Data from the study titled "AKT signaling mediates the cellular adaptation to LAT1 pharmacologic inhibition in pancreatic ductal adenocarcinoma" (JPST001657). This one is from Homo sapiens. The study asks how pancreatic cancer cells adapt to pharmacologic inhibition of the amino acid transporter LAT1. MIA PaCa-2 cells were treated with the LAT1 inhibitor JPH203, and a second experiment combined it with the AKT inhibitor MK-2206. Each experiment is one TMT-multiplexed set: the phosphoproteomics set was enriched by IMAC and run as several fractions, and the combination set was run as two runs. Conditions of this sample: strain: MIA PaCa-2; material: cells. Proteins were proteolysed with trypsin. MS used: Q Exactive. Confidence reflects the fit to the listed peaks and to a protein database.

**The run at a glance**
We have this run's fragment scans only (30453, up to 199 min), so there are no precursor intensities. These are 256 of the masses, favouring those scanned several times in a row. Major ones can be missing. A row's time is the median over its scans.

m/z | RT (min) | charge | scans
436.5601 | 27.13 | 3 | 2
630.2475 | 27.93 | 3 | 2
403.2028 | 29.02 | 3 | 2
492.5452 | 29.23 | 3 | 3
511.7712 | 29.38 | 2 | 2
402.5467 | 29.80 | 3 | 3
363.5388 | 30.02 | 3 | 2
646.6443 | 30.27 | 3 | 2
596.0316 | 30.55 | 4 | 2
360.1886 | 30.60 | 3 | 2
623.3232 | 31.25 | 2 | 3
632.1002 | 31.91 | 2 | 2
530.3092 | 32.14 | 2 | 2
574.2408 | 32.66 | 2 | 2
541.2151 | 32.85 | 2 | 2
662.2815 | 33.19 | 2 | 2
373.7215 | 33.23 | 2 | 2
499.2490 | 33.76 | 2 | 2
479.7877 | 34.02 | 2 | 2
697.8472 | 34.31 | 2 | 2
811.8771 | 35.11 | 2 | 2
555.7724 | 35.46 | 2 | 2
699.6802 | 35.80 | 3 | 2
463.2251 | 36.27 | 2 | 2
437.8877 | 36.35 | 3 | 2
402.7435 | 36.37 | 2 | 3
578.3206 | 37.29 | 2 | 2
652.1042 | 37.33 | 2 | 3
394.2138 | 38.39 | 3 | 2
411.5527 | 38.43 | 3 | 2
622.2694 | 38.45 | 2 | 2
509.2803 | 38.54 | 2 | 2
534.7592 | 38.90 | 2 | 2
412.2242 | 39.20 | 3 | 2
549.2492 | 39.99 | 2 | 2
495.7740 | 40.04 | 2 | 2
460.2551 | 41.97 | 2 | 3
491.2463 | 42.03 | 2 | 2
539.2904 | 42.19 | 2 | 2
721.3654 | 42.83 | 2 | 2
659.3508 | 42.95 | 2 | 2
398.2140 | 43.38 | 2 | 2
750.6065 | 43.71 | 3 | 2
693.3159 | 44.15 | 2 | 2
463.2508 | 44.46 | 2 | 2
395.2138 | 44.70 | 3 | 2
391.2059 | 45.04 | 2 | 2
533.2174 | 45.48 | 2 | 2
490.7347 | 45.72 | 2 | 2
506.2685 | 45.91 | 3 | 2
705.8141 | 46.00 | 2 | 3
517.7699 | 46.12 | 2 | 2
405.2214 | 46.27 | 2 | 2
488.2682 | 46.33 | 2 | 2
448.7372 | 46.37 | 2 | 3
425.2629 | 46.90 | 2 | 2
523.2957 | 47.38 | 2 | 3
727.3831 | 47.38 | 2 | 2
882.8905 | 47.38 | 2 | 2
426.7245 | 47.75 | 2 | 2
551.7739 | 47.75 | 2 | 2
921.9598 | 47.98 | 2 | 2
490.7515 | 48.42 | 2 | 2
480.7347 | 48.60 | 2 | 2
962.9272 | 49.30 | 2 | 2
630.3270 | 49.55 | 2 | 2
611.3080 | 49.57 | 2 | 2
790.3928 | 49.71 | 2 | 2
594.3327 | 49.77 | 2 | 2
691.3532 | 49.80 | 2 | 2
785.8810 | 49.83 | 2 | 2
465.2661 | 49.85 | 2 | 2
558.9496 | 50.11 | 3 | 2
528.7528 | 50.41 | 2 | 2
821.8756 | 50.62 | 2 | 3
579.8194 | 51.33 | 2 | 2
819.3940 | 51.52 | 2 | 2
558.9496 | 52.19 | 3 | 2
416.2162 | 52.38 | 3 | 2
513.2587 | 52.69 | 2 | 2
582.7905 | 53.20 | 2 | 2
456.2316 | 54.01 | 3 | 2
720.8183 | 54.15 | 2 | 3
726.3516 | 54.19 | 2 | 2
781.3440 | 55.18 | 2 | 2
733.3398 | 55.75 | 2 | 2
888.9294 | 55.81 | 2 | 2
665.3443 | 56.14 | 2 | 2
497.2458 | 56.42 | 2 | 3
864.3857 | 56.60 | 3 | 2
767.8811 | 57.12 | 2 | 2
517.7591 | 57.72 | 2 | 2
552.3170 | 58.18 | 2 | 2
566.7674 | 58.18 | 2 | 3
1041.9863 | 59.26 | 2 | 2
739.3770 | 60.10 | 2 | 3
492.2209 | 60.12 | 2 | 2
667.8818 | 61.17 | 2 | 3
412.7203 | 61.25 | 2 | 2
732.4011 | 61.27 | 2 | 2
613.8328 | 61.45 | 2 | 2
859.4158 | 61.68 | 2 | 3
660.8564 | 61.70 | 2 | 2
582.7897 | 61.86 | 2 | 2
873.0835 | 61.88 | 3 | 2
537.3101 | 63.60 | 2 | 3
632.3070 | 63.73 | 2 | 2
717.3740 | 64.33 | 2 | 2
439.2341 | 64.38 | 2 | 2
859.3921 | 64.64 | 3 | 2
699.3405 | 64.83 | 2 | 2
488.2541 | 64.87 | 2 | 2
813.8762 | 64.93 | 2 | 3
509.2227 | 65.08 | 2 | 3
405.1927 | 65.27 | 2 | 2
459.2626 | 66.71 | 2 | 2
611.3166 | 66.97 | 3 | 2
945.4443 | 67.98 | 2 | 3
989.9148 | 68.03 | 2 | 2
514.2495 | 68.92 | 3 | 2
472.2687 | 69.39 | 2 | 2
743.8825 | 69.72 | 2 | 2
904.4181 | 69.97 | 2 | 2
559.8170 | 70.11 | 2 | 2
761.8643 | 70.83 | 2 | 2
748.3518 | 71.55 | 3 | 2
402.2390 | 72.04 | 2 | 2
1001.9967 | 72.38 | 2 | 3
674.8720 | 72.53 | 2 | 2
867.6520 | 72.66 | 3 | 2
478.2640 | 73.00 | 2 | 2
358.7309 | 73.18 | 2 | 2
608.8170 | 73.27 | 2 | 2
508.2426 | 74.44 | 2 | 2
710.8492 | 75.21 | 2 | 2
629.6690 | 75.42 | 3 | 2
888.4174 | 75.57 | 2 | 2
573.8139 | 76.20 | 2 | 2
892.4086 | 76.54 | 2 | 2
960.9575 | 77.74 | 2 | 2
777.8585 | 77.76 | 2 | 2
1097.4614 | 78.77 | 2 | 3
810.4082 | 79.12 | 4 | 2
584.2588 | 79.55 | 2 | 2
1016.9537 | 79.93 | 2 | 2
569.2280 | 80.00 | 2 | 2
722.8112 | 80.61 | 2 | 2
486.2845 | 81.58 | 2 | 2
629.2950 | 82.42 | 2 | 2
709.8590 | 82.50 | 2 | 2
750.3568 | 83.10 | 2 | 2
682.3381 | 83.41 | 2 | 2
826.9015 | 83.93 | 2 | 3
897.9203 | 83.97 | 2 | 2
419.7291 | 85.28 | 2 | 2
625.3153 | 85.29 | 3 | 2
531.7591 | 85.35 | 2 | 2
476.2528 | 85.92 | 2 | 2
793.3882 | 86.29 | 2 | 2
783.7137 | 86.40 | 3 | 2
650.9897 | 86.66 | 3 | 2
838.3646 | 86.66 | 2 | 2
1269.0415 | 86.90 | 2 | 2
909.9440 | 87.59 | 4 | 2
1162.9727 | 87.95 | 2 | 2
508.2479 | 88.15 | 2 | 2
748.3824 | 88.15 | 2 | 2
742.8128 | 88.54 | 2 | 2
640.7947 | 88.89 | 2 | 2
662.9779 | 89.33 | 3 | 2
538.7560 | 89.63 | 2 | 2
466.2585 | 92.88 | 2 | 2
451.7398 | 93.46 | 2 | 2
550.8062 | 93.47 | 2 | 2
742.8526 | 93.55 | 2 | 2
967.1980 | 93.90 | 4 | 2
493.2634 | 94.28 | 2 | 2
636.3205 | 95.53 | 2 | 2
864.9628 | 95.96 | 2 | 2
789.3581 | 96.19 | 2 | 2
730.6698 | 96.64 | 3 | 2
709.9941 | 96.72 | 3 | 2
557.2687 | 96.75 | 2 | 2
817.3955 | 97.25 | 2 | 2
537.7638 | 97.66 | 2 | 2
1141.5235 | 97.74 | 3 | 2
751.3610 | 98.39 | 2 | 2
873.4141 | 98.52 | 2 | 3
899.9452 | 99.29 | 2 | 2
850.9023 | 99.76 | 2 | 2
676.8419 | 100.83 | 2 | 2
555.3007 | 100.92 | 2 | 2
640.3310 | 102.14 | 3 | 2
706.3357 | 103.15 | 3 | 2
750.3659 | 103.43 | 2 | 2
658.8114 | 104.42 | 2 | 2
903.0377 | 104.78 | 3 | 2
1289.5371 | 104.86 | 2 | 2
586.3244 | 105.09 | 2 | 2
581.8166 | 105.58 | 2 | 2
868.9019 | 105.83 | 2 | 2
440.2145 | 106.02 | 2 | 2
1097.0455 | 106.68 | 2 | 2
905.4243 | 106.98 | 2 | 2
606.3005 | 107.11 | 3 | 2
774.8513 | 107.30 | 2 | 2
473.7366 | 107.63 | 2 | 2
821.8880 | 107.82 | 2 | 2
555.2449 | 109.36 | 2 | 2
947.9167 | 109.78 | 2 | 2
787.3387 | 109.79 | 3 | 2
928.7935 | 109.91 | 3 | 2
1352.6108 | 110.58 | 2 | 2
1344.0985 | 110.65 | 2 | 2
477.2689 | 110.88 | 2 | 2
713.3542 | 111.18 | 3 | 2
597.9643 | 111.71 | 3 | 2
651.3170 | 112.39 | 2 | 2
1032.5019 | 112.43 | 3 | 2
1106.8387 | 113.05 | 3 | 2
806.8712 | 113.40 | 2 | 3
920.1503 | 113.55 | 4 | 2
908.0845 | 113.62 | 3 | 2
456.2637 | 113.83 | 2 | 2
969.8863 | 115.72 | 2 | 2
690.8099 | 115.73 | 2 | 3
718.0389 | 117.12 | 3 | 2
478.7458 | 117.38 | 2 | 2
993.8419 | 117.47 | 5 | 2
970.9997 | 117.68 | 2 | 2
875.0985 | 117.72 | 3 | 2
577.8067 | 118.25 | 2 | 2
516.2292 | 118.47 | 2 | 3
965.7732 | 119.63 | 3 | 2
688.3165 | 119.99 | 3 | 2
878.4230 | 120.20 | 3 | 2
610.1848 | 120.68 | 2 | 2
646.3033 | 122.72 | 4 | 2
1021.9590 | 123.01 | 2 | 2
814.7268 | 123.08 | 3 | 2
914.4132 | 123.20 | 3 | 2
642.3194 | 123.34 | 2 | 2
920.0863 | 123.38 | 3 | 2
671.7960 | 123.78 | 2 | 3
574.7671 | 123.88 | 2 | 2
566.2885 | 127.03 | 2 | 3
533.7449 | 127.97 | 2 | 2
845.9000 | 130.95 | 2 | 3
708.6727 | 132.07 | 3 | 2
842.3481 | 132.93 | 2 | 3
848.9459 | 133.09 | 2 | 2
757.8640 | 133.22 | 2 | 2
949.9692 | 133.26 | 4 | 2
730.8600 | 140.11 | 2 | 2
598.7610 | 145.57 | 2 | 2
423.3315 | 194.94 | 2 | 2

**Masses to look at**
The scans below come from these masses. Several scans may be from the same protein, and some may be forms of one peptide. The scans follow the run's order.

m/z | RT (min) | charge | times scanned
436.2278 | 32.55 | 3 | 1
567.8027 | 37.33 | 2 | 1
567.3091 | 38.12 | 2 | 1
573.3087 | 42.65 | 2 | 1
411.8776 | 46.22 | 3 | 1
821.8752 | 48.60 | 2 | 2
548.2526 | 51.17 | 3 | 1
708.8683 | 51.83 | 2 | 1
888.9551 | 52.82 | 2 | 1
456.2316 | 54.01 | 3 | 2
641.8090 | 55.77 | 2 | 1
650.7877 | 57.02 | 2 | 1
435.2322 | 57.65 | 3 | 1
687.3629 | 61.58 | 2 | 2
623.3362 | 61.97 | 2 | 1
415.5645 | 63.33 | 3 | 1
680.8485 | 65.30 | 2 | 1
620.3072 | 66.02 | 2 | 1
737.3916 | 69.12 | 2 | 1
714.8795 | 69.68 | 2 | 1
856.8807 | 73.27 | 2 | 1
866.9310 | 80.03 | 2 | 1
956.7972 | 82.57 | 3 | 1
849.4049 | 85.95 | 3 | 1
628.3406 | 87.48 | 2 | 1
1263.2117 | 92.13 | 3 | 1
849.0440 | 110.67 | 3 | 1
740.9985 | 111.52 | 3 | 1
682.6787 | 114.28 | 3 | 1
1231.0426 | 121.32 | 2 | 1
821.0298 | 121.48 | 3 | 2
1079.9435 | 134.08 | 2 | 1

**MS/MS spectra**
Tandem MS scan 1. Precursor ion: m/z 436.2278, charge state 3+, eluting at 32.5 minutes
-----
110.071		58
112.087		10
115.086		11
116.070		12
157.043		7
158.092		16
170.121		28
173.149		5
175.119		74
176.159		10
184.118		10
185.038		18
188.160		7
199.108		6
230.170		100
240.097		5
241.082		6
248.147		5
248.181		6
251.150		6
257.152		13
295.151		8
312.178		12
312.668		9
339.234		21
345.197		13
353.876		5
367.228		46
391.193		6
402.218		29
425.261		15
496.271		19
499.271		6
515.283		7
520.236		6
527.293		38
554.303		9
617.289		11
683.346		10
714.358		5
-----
Peptide candidates:
* [TMT6plex]-HEQEELHR (high)
Marked peaks:
mz,ion
110.07,immonium H
112.09,immonium R-NH3
158.09,y1-NH3
175.12,y1
184.12,b1^2
230.17,whole tag
251.15,int. LH
295.15,y2-NH3
312.18,y2
312.67,b3^2
339.23,a1
367.23,b1
425.26,y3
496.27,b2
554.30,y4
683.35,y5

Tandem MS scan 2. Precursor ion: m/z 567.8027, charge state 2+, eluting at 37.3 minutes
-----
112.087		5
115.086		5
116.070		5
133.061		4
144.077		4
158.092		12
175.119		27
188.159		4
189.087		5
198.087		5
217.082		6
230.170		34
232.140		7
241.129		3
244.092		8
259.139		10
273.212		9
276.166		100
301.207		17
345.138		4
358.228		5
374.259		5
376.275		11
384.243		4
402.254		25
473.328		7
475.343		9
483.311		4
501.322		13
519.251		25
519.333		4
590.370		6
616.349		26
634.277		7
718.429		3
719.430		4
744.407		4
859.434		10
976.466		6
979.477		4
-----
Peptide candidates:
* [TMT6plex]-ATVN[Deamidated]QDTR (high)
Marked peaks:
mz,ion
112.09,immonium R-NH3
158.09,y1-NH3
175.12,y1
189.09,int. DT-CO
217.08,int. DT
230.17,whole tag
244.09,int. N[Deamidated]Q
259.14,y2-NH3
273.21,a1
276.17,y2
301.21,b1
345.14,int. QDT
374.26,a2
384.24,b2-H2O
402.25,b2
473.33,a3
483.31,b3-H2O
501.32,b3
519.25,y4
616.35,b4
634.28,y5
744.41,b5
859.43,b6

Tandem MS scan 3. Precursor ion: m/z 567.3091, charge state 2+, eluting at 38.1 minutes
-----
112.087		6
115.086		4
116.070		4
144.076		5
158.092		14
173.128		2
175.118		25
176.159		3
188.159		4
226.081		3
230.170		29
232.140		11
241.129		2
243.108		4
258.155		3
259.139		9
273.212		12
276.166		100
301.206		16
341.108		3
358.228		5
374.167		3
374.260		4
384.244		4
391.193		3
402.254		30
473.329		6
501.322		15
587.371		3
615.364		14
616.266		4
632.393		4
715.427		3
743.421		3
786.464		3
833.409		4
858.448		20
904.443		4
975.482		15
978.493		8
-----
Compared with scan 2, this peptide measures about 0.99 Da lighter. Recurring here: scan 2's b1, b2, b3, y1 and y2. Moved by the same mass: that scan's b4 to 615.36, b5 to 743.42, b6 to 858.45.
Peptide candidates:
* [TMT6plex]-ATVNQDTR (high)
Marked peaks:
mz,ion
112.09,immonium R-NH3
158.09,y1-NH3
175.12,y1
230.17,whole tag
243.11,int. NQ
258.16,y2-H2O
259.14,y2-NH3
273.21,a1
276.17,y2
301.21,b1
374.17,y3-NH3
374.26,a2
384.24,b2-H2O
391.19,y3
402.25,b2
473.33,a3
501.32,b3
587.37,a4
615.36,b4
616.27,y5-NH3
715.43,a5
743.42,b5
833.41,y7
858.45,b6

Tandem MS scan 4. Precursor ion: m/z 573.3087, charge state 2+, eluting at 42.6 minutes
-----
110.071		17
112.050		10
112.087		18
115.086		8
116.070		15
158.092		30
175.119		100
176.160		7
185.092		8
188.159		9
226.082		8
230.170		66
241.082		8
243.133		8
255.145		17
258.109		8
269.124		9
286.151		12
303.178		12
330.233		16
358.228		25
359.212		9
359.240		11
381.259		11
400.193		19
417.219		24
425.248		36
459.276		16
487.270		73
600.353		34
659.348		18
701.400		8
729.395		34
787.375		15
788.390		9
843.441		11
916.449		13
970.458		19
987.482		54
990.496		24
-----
Peptide candidates:
* [TMT6plex]-QELENQR (high)
Marked peaks:
mz,ion
112.09,immonium R-NH3
158.09,y1-NH3
175.12,y1
230.17,whole tag
243.13,int. EL
286.15,y2-NH3
303.18,y2
330.23,a1
358.23,b1
400.19,y3-NH3
417.22,y3
459.28,a2
487.27,b2
600.35,b3
659.35,y5
701.40,a4
729.40,b4
788.39,y6
843.44,b5

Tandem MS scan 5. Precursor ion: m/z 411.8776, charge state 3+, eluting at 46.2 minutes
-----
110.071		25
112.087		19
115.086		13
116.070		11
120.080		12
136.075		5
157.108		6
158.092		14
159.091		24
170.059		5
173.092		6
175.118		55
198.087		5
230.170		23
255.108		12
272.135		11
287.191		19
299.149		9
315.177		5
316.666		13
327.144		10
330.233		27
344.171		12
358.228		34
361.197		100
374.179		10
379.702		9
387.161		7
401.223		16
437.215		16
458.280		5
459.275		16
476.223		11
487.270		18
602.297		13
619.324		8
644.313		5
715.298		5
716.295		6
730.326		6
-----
Peptide candidates:
* [TMT6plex]-GAEDRDWR (high)
Marked peaks:
mz,ion
112.09,immonium R-NH3
157.11,y1-H2O
158.09,y1-NH3
159.09,immonium W
175.12,y1
230.17,whole tag
272.14,int. DR
287.19,b1
316.67,y4^2
330.23,a2
344.17,y2-NH3
358.23,b2
361.20,y2
374.18,y5^2
379.70,b5^2
387.16,int. DRD
437.22,b6^2
459.28,a3
476.22,y3
487.27,b3
602.30,b4
730.33,y5-NH3

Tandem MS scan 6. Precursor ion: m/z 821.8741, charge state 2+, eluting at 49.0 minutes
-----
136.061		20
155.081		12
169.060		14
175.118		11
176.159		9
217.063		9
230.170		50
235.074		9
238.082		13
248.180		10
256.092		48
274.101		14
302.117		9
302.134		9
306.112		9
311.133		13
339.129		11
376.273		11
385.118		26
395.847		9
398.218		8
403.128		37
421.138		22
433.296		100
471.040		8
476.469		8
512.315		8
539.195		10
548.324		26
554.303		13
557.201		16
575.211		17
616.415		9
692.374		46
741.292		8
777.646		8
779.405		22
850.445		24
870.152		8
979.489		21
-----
Peptide candidates:
* [Acetyl]-SGSM[Oxidation]ATAEASGSDGK[TMT6plex] (high)
Marked peaks:
mz,ion
169.06,b2-H2O
217.06,int. SM[Oxidation]-H2O
230.17,whole tag
235.07,int. SM[Oxidation]
256.09,b3-H2O
274.10,b3
302.13,int. TAE
306.11,int. SM[Oxidation]A
376.27,y1
403.13,b4-H2O
421.14,b4
433.30,y2
548.32,y3
575.21,b6-H2O
692.37,y5
779.41,y6
850.45,y7
979.49,y8

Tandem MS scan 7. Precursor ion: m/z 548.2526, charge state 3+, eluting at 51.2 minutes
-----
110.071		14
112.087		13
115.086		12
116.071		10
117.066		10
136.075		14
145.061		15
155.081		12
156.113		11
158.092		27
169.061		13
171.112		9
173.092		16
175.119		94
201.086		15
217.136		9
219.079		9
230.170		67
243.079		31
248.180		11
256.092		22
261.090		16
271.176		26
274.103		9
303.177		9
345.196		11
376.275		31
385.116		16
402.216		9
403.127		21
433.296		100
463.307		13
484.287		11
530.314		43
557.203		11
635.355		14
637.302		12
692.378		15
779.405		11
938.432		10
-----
The same neutral mass as scan 6, in a different charge state, but 2 min later. Recurring here: that scan's b3, y1, y2, y5 and y6.
Peptide candidates:
* [Acetyl]-SGSM[Oxidation]ATAEASGSDGK[TMT6plex] (fairly high)
Marked peaks:
mz,ion
169.06,b2-H2O
230.17,whole tag
256.09,b3-H2O
274.10,b3
376.28,y1
403.13,b4-H2O
433.30,y2
530.31,y3-H2O
635.36,y4
692.38,y5
779.41,y6

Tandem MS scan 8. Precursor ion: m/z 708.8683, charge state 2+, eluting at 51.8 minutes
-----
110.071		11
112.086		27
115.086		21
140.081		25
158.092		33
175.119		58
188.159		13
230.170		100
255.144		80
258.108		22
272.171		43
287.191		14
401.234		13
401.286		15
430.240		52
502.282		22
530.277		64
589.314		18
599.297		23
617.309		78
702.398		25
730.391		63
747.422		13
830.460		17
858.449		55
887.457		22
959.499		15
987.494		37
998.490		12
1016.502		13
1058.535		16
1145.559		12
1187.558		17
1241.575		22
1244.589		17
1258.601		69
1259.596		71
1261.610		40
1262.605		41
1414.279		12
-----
Peptide candidates:
* [TMT6plex]-GGGESLQEASPR (high)
Marked peaks:
mz,ion
112.09,immonium R-NH3
158.09,y1-NH3
175.12,y1
230.17,whole tag
255.14,y2-NH3
258.11,int. QE
272.17,y2
287.19,b1
401.23,b3
430.24,y4
502.28,a4
530.28,b4
589.31,a5
599.30,b5-H2O
617.31,b5
702.40,a6
730.39,b6
830.46,a7
858.45,b7
887.46,y8
959.50,a8
987.49,b8
998.49,y9-H2O
1016.50,y9
1058.54,b9
1145.56,b10

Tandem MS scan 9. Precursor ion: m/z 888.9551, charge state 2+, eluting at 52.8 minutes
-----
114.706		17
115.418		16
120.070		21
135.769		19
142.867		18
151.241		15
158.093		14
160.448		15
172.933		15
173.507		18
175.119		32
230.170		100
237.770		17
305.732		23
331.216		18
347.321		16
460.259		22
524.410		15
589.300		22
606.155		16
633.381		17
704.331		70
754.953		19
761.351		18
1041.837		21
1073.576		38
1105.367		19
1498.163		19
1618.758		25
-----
Peptide candidates:
* [TMT6plex]-TEEDGPANTEQK[TMT6plex] (high)
Marked peaks:
mz,ion
230.17,whole tag
331.22,b1
460.26,b2
589.30,b3
633.38,y3
704.33,b4
761.35,b5
1073.58,y8

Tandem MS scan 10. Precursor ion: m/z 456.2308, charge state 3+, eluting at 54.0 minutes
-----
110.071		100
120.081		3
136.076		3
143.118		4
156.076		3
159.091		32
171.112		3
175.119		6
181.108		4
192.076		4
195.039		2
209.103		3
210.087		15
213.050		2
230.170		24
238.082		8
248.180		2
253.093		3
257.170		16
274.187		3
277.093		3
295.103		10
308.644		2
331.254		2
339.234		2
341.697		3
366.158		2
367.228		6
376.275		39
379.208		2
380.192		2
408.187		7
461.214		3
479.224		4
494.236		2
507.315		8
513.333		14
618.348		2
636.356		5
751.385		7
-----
Peptide candidates: unidentified

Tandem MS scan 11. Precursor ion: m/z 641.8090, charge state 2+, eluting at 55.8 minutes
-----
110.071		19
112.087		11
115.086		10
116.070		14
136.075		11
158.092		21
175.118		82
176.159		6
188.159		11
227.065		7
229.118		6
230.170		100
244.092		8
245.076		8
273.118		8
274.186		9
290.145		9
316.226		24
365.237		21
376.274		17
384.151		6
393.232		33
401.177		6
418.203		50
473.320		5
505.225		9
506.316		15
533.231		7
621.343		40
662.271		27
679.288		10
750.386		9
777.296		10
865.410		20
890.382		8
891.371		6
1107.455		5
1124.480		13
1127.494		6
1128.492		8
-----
Peptide candidates:
* [TMT6plex]-YIDEN[Deamidated]QDR (high)
Marked peaks:
mz,ion
112.09,immonium R-NH3
136.08,immonium Y
158.09,y1-NH3
175.12,y1
227.07,int. DE-H2O
229.12,int. ID
230.17,whole tag
244.09,int. N[Deamidated]Q
245.08,int. DE
273.12,y2-NH3
290.15,y2
365.24,a1
393.23,b1
401.18,y3-NH3
418.20,y3
506.32,b2
533.23,y4
621.34,b3
662.27,y5
750.39,b4
777.30,y6
865.41,b5
890.38,y7

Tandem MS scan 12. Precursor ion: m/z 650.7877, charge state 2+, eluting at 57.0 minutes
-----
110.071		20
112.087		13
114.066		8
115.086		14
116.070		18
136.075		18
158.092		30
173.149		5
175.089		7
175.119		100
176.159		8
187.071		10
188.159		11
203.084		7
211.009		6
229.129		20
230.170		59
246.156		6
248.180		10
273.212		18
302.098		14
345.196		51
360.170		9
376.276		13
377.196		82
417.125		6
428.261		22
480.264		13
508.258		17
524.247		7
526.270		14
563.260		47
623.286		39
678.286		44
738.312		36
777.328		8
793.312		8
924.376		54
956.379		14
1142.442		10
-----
Peptide candidates:
* [TMT6plex]-DYN[Deamidated]DADMAR (high)
Marked peaks:
mz,ion
112.09,immonium R-NH3
136.08,immonium Y
158.09,y1-NH3
175.09,int. MA-CO
175.12,y1
187.07,int. DA
203.08,int. MA
229.13,y2-NH3
230.17,whole tag
246.16,y2
302.10,int. N[Deamidated]DA
345.20,b1
360.17,y3-NH3
377.20,y3
417.13,int. N[Deamidated]DAD
480.26,a2
508.26,b2
563.26,y5
623.29,b3
678.29,y6
738.31,b4
793.31,y7
924.38,b6
956.38,y8

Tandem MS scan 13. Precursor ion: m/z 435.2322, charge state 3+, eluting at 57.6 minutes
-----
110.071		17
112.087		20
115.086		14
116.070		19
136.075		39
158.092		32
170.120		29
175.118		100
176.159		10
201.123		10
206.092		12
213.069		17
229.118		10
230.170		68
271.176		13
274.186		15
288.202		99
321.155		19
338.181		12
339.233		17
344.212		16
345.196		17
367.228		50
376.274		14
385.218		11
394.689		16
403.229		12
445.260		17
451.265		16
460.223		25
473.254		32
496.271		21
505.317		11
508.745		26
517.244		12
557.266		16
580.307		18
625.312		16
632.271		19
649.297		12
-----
Peptide candidates:
* [TMT6plex]-DN[Deamidated]GDRIDLR (high)
Marked peaks:
mz,ion
112.09,immonium R-NH3
158.09,y1-NH3
175.12,y1
201.12,int. ID-CO
229.12,int. ID
230.17,whole tag
271.18,y2-NH3
288.20,y2
345.20,b1
385.22,y3-H2O
394.69,b5^2
403.23,y3
460.22,b2
508.75,b7^2
517.24,b3
632.27,b4

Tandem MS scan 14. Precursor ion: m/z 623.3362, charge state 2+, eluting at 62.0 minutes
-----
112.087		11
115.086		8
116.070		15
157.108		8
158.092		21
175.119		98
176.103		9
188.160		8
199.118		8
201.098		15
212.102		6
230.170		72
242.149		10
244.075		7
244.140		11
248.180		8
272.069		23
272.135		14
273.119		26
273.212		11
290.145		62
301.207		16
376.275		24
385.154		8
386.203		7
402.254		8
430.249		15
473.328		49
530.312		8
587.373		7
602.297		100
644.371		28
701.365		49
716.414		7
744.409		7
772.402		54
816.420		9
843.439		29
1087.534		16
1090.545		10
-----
Peptide candidates:
* [TMT6plex]-AEGDVAALN[Deamidated]R (high)
Marked peaks:
mz,ion
112.09,immonium R-NH3
157.11,y1-H2O
158.09,y1-NH3
175.12,y1
230.17,whole tag
242.15,int. VAA
272.14,y2-H2O
273.12,y2-NH3
273.21,a1
290.15,y2
301.21,b1
386.20,y3-NH3
402.25,a2
430.25,b2
602.30,b4
644.37,y6
701.37,b5
744.41,a6
772.40,b6
816.42,y8
843.44,b7

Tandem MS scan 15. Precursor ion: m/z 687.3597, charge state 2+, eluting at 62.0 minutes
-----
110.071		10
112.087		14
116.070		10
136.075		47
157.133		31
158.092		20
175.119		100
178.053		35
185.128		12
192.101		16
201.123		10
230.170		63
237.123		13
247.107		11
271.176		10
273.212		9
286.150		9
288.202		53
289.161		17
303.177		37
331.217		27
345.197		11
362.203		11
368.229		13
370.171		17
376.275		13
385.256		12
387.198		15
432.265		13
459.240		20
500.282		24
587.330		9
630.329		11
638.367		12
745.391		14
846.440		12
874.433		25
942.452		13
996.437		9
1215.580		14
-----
Peptide candidates:
* [TMT6plex]-TTPSEELPDR (high)
Marked peaks:
mz,ion
112.09,immonium R-NH3
158.09,y1-NH3
175.12,y1
230.17,whole tag
331.22,b1
370.17,y3-NH3
387.20,y3
432.27,b2
500.28,y4
745.39,b5
846.44,a6
874.43,b6
942.45,y8

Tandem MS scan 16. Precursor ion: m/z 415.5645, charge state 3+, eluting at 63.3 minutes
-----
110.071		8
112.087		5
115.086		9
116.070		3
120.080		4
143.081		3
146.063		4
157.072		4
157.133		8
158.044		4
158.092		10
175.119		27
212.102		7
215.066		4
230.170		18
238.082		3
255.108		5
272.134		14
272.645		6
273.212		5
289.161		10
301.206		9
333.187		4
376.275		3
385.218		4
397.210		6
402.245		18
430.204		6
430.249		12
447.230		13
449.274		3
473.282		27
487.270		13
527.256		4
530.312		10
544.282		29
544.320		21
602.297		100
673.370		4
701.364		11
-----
Compared with scan 14, this peptide measures about 0.99 Da lighter. Shared peaks include scan 14's b1, b2, b4, b5 and y1. Shifted by that mass: scan 14's y2 to 289.16.
Peptide candidates:
* [TMT6plex]-AEGDVAALNR (high)
Marked peaks:
mz,ion
112.09,immonium R-NH3
115.09,int. AA-CO
143.08,int. AA
158.09,y1-NH3
175.12,y1
230.17,whole tag
272.13,y2-NH3
273.21,a1
289.16,y2
301.21,b1
385.22,y3-NH3
402.25,y3
430.25,b2
473.28,y4
487.27,b3
544.32,y5
602.30,b4
673.37,a5
701.36,b5

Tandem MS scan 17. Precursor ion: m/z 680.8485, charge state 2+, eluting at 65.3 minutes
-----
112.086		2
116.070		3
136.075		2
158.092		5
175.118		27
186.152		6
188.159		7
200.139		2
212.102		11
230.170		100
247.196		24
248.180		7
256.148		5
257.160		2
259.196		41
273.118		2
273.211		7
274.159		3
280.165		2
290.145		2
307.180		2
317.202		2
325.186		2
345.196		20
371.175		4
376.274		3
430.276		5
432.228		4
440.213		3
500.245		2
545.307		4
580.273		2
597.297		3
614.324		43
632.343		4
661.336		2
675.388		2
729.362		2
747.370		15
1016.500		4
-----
Peptide candidates:
* [TMT6plex]-N[Deamidated]SLSDPNIDR (high)
Marked peaks:
mz,ion
112.09,immonium R-NH3
158.09,y1-NH3
175.12,y1
230.17,whole tag
273.12,y2-NH3
290.15,y2
317.20,a1
325.19,int. PNI
345.20,b1
432.23,b2
440.21,int. DPNI
500.25,y4-NH3
545.31,b3
597.30,y5-NH3
614.32,y5
632.34,b4
747.37,b5
1016.50,y9

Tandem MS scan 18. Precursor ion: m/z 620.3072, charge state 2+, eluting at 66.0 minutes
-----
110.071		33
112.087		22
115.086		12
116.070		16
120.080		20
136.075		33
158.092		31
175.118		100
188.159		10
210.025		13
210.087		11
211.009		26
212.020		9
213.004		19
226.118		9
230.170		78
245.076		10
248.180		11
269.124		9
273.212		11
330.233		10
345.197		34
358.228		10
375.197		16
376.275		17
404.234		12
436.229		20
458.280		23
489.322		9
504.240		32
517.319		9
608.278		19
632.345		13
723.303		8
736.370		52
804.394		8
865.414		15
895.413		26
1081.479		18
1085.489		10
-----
Peptide candidates:
* [TMT6plex]-DLYDEAER (high)
Marked peaks:
mz,ion
112.09,immonium R-NH3
136.08,immonium Y
158.09,y1-NH3
175.12,y1
230.17,whole tag
245.08,int. DE
345.20,b1
375.20,y3
458.28,b2
504.24,y4
736.37,b4
865.41,b5
895.41,y7

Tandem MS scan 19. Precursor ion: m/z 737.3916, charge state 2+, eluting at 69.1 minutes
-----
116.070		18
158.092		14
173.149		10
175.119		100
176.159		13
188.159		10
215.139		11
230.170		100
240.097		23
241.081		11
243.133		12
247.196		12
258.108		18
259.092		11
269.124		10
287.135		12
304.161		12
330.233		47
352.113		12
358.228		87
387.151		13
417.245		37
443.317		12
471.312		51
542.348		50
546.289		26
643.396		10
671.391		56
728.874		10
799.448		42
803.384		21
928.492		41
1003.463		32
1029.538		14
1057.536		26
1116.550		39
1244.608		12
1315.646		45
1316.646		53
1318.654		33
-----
Peptide candidates:
* [TMT6plex]-QLAEQEELER (high)
Marked peaks:
mz,ion
158.09,y1-NH3
175.12,y1
215.14,int. EL-CO
230.17,whole tag
240.10,int. EQ-H2O
241.08,int. EE-H2O
243.13,int. EL
258.11,int. EQ
259.09,int. EE
287.14,y2-NH3
304.16,y2
330.23,a1
358.23,b1
387.15,int. EQE
417.25,y3
443.32,a2
471.31,b2
542.35,b3
546.29,y4
643.40,a4
671.39,b4
728.87,prec-NH3^2
799.45,b5
803.38,y6
928.49,b6
1003.46,y8
1029.54,a7
1057.54,b7
1116.55,y9

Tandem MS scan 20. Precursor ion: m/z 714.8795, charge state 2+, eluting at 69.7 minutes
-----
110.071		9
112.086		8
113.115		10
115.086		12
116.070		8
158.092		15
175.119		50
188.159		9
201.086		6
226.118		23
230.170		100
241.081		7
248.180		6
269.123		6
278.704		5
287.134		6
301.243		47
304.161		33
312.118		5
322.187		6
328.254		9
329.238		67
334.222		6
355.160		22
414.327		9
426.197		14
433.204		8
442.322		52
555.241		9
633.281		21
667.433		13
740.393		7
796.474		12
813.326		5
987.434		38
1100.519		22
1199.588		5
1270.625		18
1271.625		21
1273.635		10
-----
Peptide candidates:
* [TMT6plex]-VLPQEAEEER (high)
Marked peaks:
mz,ion
112.09,immonium R-NH3
158.09,y1-NH3
175.12,y1
201.09,int. EA
226.12,int. PQ
230.17,whole tag
287.13,y2-NH3
301.24,a1
304.16,y2
329.24,b1
355.16,int. PQE
414.33,a2
426.20,int. PQEA
433.20,y3
442.32,b2
555.24,int. PQEAE
633.28,y5
667.43,b4
796.47,b5
987.43,y8
1100.52,y9

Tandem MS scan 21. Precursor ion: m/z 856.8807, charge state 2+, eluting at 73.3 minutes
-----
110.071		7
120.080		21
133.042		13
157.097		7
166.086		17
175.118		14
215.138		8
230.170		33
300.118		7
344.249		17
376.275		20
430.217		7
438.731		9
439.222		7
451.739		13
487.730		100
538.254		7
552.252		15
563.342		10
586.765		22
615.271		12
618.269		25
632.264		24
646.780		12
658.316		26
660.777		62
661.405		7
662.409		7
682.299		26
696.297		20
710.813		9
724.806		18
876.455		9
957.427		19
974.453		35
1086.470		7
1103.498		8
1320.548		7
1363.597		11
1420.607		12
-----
Peptide candidates: not identified

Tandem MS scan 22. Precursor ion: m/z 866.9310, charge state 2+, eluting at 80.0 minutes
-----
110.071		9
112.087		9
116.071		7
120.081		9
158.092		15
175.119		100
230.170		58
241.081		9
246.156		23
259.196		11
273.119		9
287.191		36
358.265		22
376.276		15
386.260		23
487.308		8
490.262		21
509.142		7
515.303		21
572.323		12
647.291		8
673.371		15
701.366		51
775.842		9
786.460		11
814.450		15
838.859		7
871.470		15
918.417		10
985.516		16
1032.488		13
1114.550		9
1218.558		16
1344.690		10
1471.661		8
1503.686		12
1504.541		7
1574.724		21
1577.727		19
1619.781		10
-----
Peptide candidates:
* [TMT6plex]-GVEGELGNEESLDR (high)
Marked peaks:
mz,ion
112.09,immonium R-NH3
158.09,y1-NH3
175.12,y1
230.17,whole tag
259.20,a1
273.12,y2-NH3
287.19,b1
358.27,a2
386.26,b2
487.31,a3
490.26,y4
515.30,b3
572.32,b4
673.37,a5
701.37,b5
786.46,a6
814.45,b6
871.47,b7
985.52,b8
1032.49,y9
1114.55,b9
1218.56,y11

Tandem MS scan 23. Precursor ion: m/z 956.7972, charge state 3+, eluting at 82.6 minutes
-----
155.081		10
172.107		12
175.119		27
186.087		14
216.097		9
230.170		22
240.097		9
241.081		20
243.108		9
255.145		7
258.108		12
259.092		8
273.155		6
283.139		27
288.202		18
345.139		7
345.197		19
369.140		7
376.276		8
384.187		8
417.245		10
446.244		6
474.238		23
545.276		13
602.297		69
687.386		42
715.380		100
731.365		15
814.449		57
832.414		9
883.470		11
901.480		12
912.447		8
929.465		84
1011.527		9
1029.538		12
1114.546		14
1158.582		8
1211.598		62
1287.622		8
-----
Peptide candidates:
* [TMT6plex]-DEAGIVSQEEQGGQPGQPTGQEELR (high)
Marked peaks:
mz,ion
155.08,int. PG
175.12,y1
186.09,int. QG
216.10,int. SQ
230.17,whole tag
240.10,int. QE-H2O
241.08,int. EE-H2O
243.11,int. QGG
258.11,int. QE
259.09,int. EE
283.14,int. GQP
288.20,y2
345.14,int. SQE
345.20,b1
384.19,int. GQPT
417.25,y3
446.24,a2
474.24,b2
545.28,b3
602.30,b4
687.39,a5
715.38,b5
731.37,y6
814.45,b6
832.41,y7
883.47,b7-H2O
901.48,b7
912.45,y8-NH3
929.47,y8
1011.53,b8-H2O
1029.54,b8
1114.55,y10
1158.58,b9
1211.60,y11
1287.62,b10

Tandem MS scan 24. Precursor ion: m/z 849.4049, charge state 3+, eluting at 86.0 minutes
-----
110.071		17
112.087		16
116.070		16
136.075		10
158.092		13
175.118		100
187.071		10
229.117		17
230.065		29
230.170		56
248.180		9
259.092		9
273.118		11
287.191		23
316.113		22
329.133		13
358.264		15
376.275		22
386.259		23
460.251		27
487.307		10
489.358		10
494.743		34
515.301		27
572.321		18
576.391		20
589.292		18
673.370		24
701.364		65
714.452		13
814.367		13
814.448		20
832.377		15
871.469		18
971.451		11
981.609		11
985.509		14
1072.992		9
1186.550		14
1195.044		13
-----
Against scan 22, this peptide measures about 813.35 Da heavier. Shared peaks include that scan's b2, b3, b4, b5, b6, b7, b8 and y1.
Peptide candidates:
* [TMT6plex]-GVEGELGNEESLDRNEEGLDR (fairly high)
Marked peaks:
mz,ion
112.09,immonium R-NH3
158.09,y1-NH3
175.12,y1
187.07,int. EG
229.12,int. VE
230.17,whole tag
259.09,int. EE
273.12,y2-NH3
287.19,b1
316.11,int. EGE
358.26,a2
386.26,b2
460.25,y4
487.31,a3
494.74,y8^2
515.30,b3
572.32,b4
589.29,y5
673.37,a5
701.36,b5
814.37,y7-H2O
814.45,b6
832.38,y7
871.47,b7
971.45,y8-NH3
985.51,b8
1186.55,b20^2

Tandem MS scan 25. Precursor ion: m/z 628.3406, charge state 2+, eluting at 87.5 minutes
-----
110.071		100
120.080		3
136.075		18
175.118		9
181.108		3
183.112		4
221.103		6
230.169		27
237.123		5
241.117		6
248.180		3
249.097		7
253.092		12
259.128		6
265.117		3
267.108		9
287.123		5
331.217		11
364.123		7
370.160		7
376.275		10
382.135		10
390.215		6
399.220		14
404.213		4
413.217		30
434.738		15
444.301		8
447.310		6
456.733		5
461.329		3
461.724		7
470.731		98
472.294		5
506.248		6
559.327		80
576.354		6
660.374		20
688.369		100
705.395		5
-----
Peptide candidates:
* [TMT6plex]-TIDEHDAII (fairly high)
Marked peaks:
mz,ion
110.07,immonium H
230.17,whole tag
249.10,int. EH-H2O
253.09,int. HD
267.11,int. EH
331.22,b1
364.12,int. DEH-H2O
382.14,int. DEH
404.21,b5-H2O^2
413.22,b5^2
444.30,b2
461.72,b6-H2O^2
470.73,b6^2
506.25,b7^2
559.33,b3
660.37,a4
688.37,b4

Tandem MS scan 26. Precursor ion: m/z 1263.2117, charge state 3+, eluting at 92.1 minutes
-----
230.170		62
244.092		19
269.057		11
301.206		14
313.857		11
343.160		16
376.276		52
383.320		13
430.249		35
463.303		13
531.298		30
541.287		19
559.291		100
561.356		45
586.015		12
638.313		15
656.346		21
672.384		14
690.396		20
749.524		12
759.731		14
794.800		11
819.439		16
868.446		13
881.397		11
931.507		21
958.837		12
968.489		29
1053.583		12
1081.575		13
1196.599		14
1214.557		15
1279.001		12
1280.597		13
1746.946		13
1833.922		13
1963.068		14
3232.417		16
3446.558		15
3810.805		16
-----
Peptide candidates:
* [TMT6plex]-AEEPPSQLDQDTQVQDMDEGS[Phospho]DDEEEGQK[TMT6plex] (low)
* [TMT6plex]-AEEPPSQLDQDT[Phospho]QVQDMDEGSDDEEEGQK[TMT6plex] (low)
Marked peaks (first sequence):
mz,ion
230.17,whole tag
244.09,int. DQ
301.21,b1
343.16,int. VQD
376.28,y1
430.25,b2
531.30,a3
541.29,b3-H2O
559.29,b3
561.36,y3
638.31,int. PPSQLD
656.35,b4
672.38,y4-H2O
690.40,y4
819.44,y5
968.49,b7
1053.58,a8
1081.58,b8
1196.60,b9

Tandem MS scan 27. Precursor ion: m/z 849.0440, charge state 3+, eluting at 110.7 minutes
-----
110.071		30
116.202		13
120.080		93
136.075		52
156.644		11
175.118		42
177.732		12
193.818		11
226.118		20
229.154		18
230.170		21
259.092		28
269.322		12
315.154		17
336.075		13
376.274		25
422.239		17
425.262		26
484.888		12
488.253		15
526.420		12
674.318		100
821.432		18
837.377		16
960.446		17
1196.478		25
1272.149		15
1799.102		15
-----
Peptide candidates:
* [TMT6plex]-EEADYEDDFLEYDQEHIR (fairly high)
Marked peaks:
mz,ion
110.07,immonium H
120.08,immonium F
136.08,immonium Y
175.12,y1
230.17,whole tag
425.26,y3
488.25,b2
674.32,b4
837.38,b5
960.45,y7
1196.48,b8

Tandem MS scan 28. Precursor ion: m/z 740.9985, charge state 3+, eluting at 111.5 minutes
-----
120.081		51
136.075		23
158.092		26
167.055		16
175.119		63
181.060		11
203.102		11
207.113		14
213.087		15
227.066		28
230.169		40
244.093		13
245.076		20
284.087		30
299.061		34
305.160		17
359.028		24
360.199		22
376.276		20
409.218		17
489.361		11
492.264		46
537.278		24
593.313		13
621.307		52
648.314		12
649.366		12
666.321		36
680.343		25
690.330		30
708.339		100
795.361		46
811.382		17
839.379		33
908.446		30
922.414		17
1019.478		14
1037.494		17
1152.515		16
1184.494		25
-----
Peptide candidates:
* [TMT6plex]-FDESMTEDEIEEQSFR (high)
Marked peaks:
mz,ion
120.08,immonium F
158.09,y1-NH3
175.12,y1
227.07,int. DE-H2O
230.17,whole tag
245.08,int. DE
305.16,y2-NH3
409.22,y3
492.26,b2
537.28,y4
593.31,a3
621.31,b3
648.31,y5-H2O
666.32,y5
680.34,a4
690.33,b4-H2O
708.34,b4
795.36,y6
811.38,a5
839.38,b5
908.45,y7
922.41,b6-H2O
1019.48,y8-H2O
1037.49,y8
1152.52,y9
1184.49,b8

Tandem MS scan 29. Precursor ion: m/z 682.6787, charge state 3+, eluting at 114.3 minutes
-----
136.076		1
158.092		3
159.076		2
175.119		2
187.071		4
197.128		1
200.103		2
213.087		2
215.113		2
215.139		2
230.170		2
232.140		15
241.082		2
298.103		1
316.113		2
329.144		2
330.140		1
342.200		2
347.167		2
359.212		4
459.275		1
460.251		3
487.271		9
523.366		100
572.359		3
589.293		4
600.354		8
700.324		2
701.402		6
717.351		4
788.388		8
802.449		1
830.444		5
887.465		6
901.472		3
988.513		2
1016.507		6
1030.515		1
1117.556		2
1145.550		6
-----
Peptide candidates:
* [TMT6plex]-EQLTEGEEIAQEIDGR (high)
Marked peaks:
mz,ion
158.09,y1-NH3
159.08,int. EG-CO
175.12,y1
187.07,int. EG
197.13,int. LT-H2O
200.10,int. AQ
215.11,y2-NH3
215.14,int. LT
230.17,whole tag
232.14,y2
298.10,int. EGE-H2O
316.11,int. EGE
329.14,int. AQE
330.14,y3-NH3
347.17,y3
359.21,b1
459.28,a2
460.25,y4
487.27,b2
572.36,a3
589.29,y5
600.35,b3
700.32,y6-NH3
701.40,b4
717.35,y6
788.39,y7
802.45,a5
830.44,b5
887.47,b6
901.47,y8
988.51,a7
1016.51,b7
1030.52,y9
1117.56,a8
1145.55,b8

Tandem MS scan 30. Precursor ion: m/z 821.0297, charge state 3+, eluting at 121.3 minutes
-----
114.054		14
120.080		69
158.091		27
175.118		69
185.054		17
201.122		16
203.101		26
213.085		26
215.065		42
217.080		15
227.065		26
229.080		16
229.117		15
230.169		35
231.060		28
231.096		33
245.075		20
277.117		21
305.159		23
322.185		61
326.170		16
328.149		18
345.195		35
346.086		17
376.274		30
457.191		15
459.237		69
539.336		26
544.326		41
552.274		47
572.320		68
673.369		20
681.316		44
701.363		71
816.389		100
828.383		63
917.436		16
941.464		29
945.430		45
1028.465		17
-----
Peptide candidates:
* [TMT6plex]-DNLEDETEDDDLFETEFR (high)
Marked peaks:
mz,ion
120.08,immonium F
158.09,y1-NH3
175.12,y1
201.12,int. DL-CO
203.10,int. ET-CO
213.09,int. ET-H2O
217.08,int. ED-CO
227.07,int. ED-H2O
229.12,int. DL
230.17,whole tag
231.06,int. DD
231.10,int. ET
245.08,int. ED
277.12,int. FE
305.16,y2-NH3
322.19,y2
345.20,b1
346.09,int. DDD
459.24,b2
544.33,a3
552.27,y4
572.32,b3
673.37,a4
681.32,y5
701.36,b4
816.39,b5
828.38,y6
917.44,a6
941.46,y7
945.43,b6
1028.47,b7-H2O

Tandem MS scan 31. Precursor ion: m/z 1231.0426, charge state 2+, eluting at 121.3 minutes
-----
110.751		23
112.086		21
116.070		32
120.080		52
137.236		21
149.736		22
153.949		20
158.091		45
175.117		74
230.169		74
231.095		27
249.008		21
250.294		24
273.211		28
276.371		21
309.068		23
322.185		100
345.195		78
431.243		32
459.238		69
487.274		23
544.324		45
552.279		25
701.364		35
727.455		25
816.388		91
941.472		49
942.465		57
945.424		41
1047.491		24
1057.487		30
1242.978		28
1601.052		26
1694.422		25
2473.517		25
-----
The same neutral mass as scan 30, at another charge and at about the same time. The peaks in common include scan 30's b2, b4, b5, b6, y1, y2, y4 and y7.
Peptide candidates:
* [TMT6plex]-DNLEDETEDDDLFETEFR (high)
Marked peaks:
mz,ion
112.09,immonium R-NH3
120.08,immonium F
158.09,y1-NH3
175.12,y1
230.17,whole tag
231.10,int. ET
322.19,y2
345.20,b1
431.24,a2
459.24,b2
544.32,a3
552.28,y4
701.36,b4
816.39,b5
941.47,y7
945.42,b6

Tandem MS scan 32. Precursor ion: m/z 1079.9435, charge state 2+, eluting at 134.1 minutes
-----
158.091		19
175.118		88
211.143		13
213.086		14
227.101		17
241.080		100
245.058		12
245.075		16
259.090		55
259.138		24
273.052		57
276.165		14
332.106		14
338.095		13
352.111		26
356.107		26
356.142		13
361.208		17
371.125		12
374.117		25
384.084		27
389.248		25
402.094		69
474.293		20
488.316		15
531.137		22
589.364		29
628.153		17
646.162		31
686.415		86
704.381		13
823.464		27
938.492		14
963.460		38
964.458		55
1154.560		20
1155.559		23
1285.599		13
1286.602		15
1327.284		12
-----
Peptide candidates: unassigned

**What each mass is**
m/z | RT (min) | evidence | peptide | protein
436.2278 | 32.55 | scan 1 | [TMT6plex]-HEQEELHR | DICER1
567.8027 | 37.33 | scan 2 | [TMT6plex]-ATVN[Deamidated]QDTR | DARS1
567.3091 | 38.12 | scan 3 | [TMT6plex]-ATVNQDTR | DARS1
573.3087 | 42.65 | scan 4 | [TMT6plex]-QELENQR | SWAP70
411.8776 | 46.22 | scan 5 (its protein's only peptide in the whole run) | [TMT6plex]-GAEDRDWR | OPTN (rests on one peptide)
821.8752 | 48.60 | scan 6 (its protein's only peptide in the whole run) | [Acetyl]-SGSM[Oxidation]ATAEASGSDGK[TMT6plex] | CYB5B (rests on one peptide)
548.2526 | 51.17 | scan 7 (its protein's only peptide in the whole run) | [Acetyl]-SGSM[Oxidation]ATAEASGSDGK[TMT6plex] | CYB5B (rests on one peptide)
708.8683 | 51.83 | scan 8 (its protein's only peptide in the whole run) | [TMT6plex]-GGGESLQEASPR | RBM10 (rests on one peptide)
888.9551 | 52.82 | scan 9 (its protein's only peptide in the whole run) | [TMT6plex]-TEEDGPANTEQK[TMT6plex] | ZSCAN18 (rests on one peptide)
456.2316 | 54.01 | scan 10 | not assigned | -
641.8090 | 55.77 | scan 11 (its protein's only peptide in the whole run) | [TMT6plex]-YIDEN[Deamidated]QDR | CNDP2 (rests on one peptide)
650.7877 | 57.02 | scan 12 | [TMT6plex]-DYN[Deamidated]DADMAR | MESD
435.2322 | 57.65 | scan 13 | [TMT6plex]-DN[Deamidated]GDRIDLR | POLR2A
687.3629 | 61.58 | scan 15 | [TMT6plex]-TTPSEELPDR | AKAP1
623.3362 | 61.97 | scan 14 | [TMT6plex]-AEGDVAALN[Deamidated]R | TPM4
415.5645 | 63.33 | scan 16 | [TMT6plex]-AEGDVAALNR | TPM4
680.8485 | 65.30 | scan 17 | [TMT6plex]-N[Deamidated]SLSDPNIDR | ARHGAP35
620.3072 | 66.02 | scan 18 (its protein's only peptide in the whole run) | [TMT6plex]-DLYDEAER | ZNF397 (rests on one peptide)
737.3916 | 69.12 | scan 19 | [TMT6plex]-QLAEQEELER | SWAP70
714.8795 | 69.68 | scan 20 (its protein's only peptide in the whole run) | [TMT6plex]-VLPQEAEEER | STARD3 (rests on one peptide)
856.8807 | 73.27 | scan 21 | not assigned | -
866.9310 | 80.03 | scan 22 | [TMT6plex]-GVEGELGNEESLDR | AKAP1
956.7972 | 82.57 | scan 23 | [TMT6plex]-DEAGIVSQEEQGGQPGQPTGQEELR | WDR81
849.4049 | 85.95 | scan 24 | [TMT6plex]-GVEGELGNEESLDRNEEGLDR | AKAP1
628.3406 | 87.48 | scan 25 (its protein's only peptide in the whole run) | [TMT6plex]-TIDEHDAII | TMEM123 (rests on one peptide)
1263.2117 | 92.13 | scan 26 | [TMT6plex]-AEEPPSQLDQDTQVQDMDEGS[Phospho]DDEEEGQK[TMT6plex] (site uncertain) | SF3A1
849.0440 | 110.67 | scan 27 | [TMT6plex]-EEADYEDDFLEYDQEHIR | DICER1
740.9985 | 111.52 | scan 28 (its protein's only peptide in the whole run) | [TMT6plex]-FDESMTEDEIEEQSFR | CEP350 (rests on one peptide)
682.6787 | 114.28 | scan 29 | [TMT6plex]-EQLTEGEEIAQEIDGR | ARHGAP35
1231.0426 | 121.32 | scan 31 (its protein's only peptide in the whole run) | [TMT6plex]-DNLEDETEDDDLFETEFR | XRN1 (rests on one peptide)
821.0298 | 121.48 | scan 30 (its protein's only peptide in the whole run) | [TMT6plex]-DNLEDETEDDDLFETEFR | XRN1 (rests on one peptide)
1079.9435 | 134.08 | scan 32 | not assigned | -

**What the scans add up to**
- Scans 1 and 27: 2 peptides of Endoribonuclease Dicer (DICER1, Q9UPY3). These scans cover residues 335-342 and 1434-1451 of its 1922 residues.
- Scans 4 and 19: 2 peptides of Switch-associated protein 70 (SWAP70, Q9UH65). These scans cover residues 330-339 and 483-489 of its 585 residues.
- Scans 15, 22 and 24: 3 peptides of A-kinase anchor protein 1, mitochondrial (AKAP1, Q92667). These scans cover residues 299-319 and 468-477 of its 903 residues.
- Scans 17 and 29: 2 peptides of Rho GTPase-activating protein 35 (ARHGAP35, Q9NRY4). These scans cover residues 588-597 and 903-918 of its 1499 residues.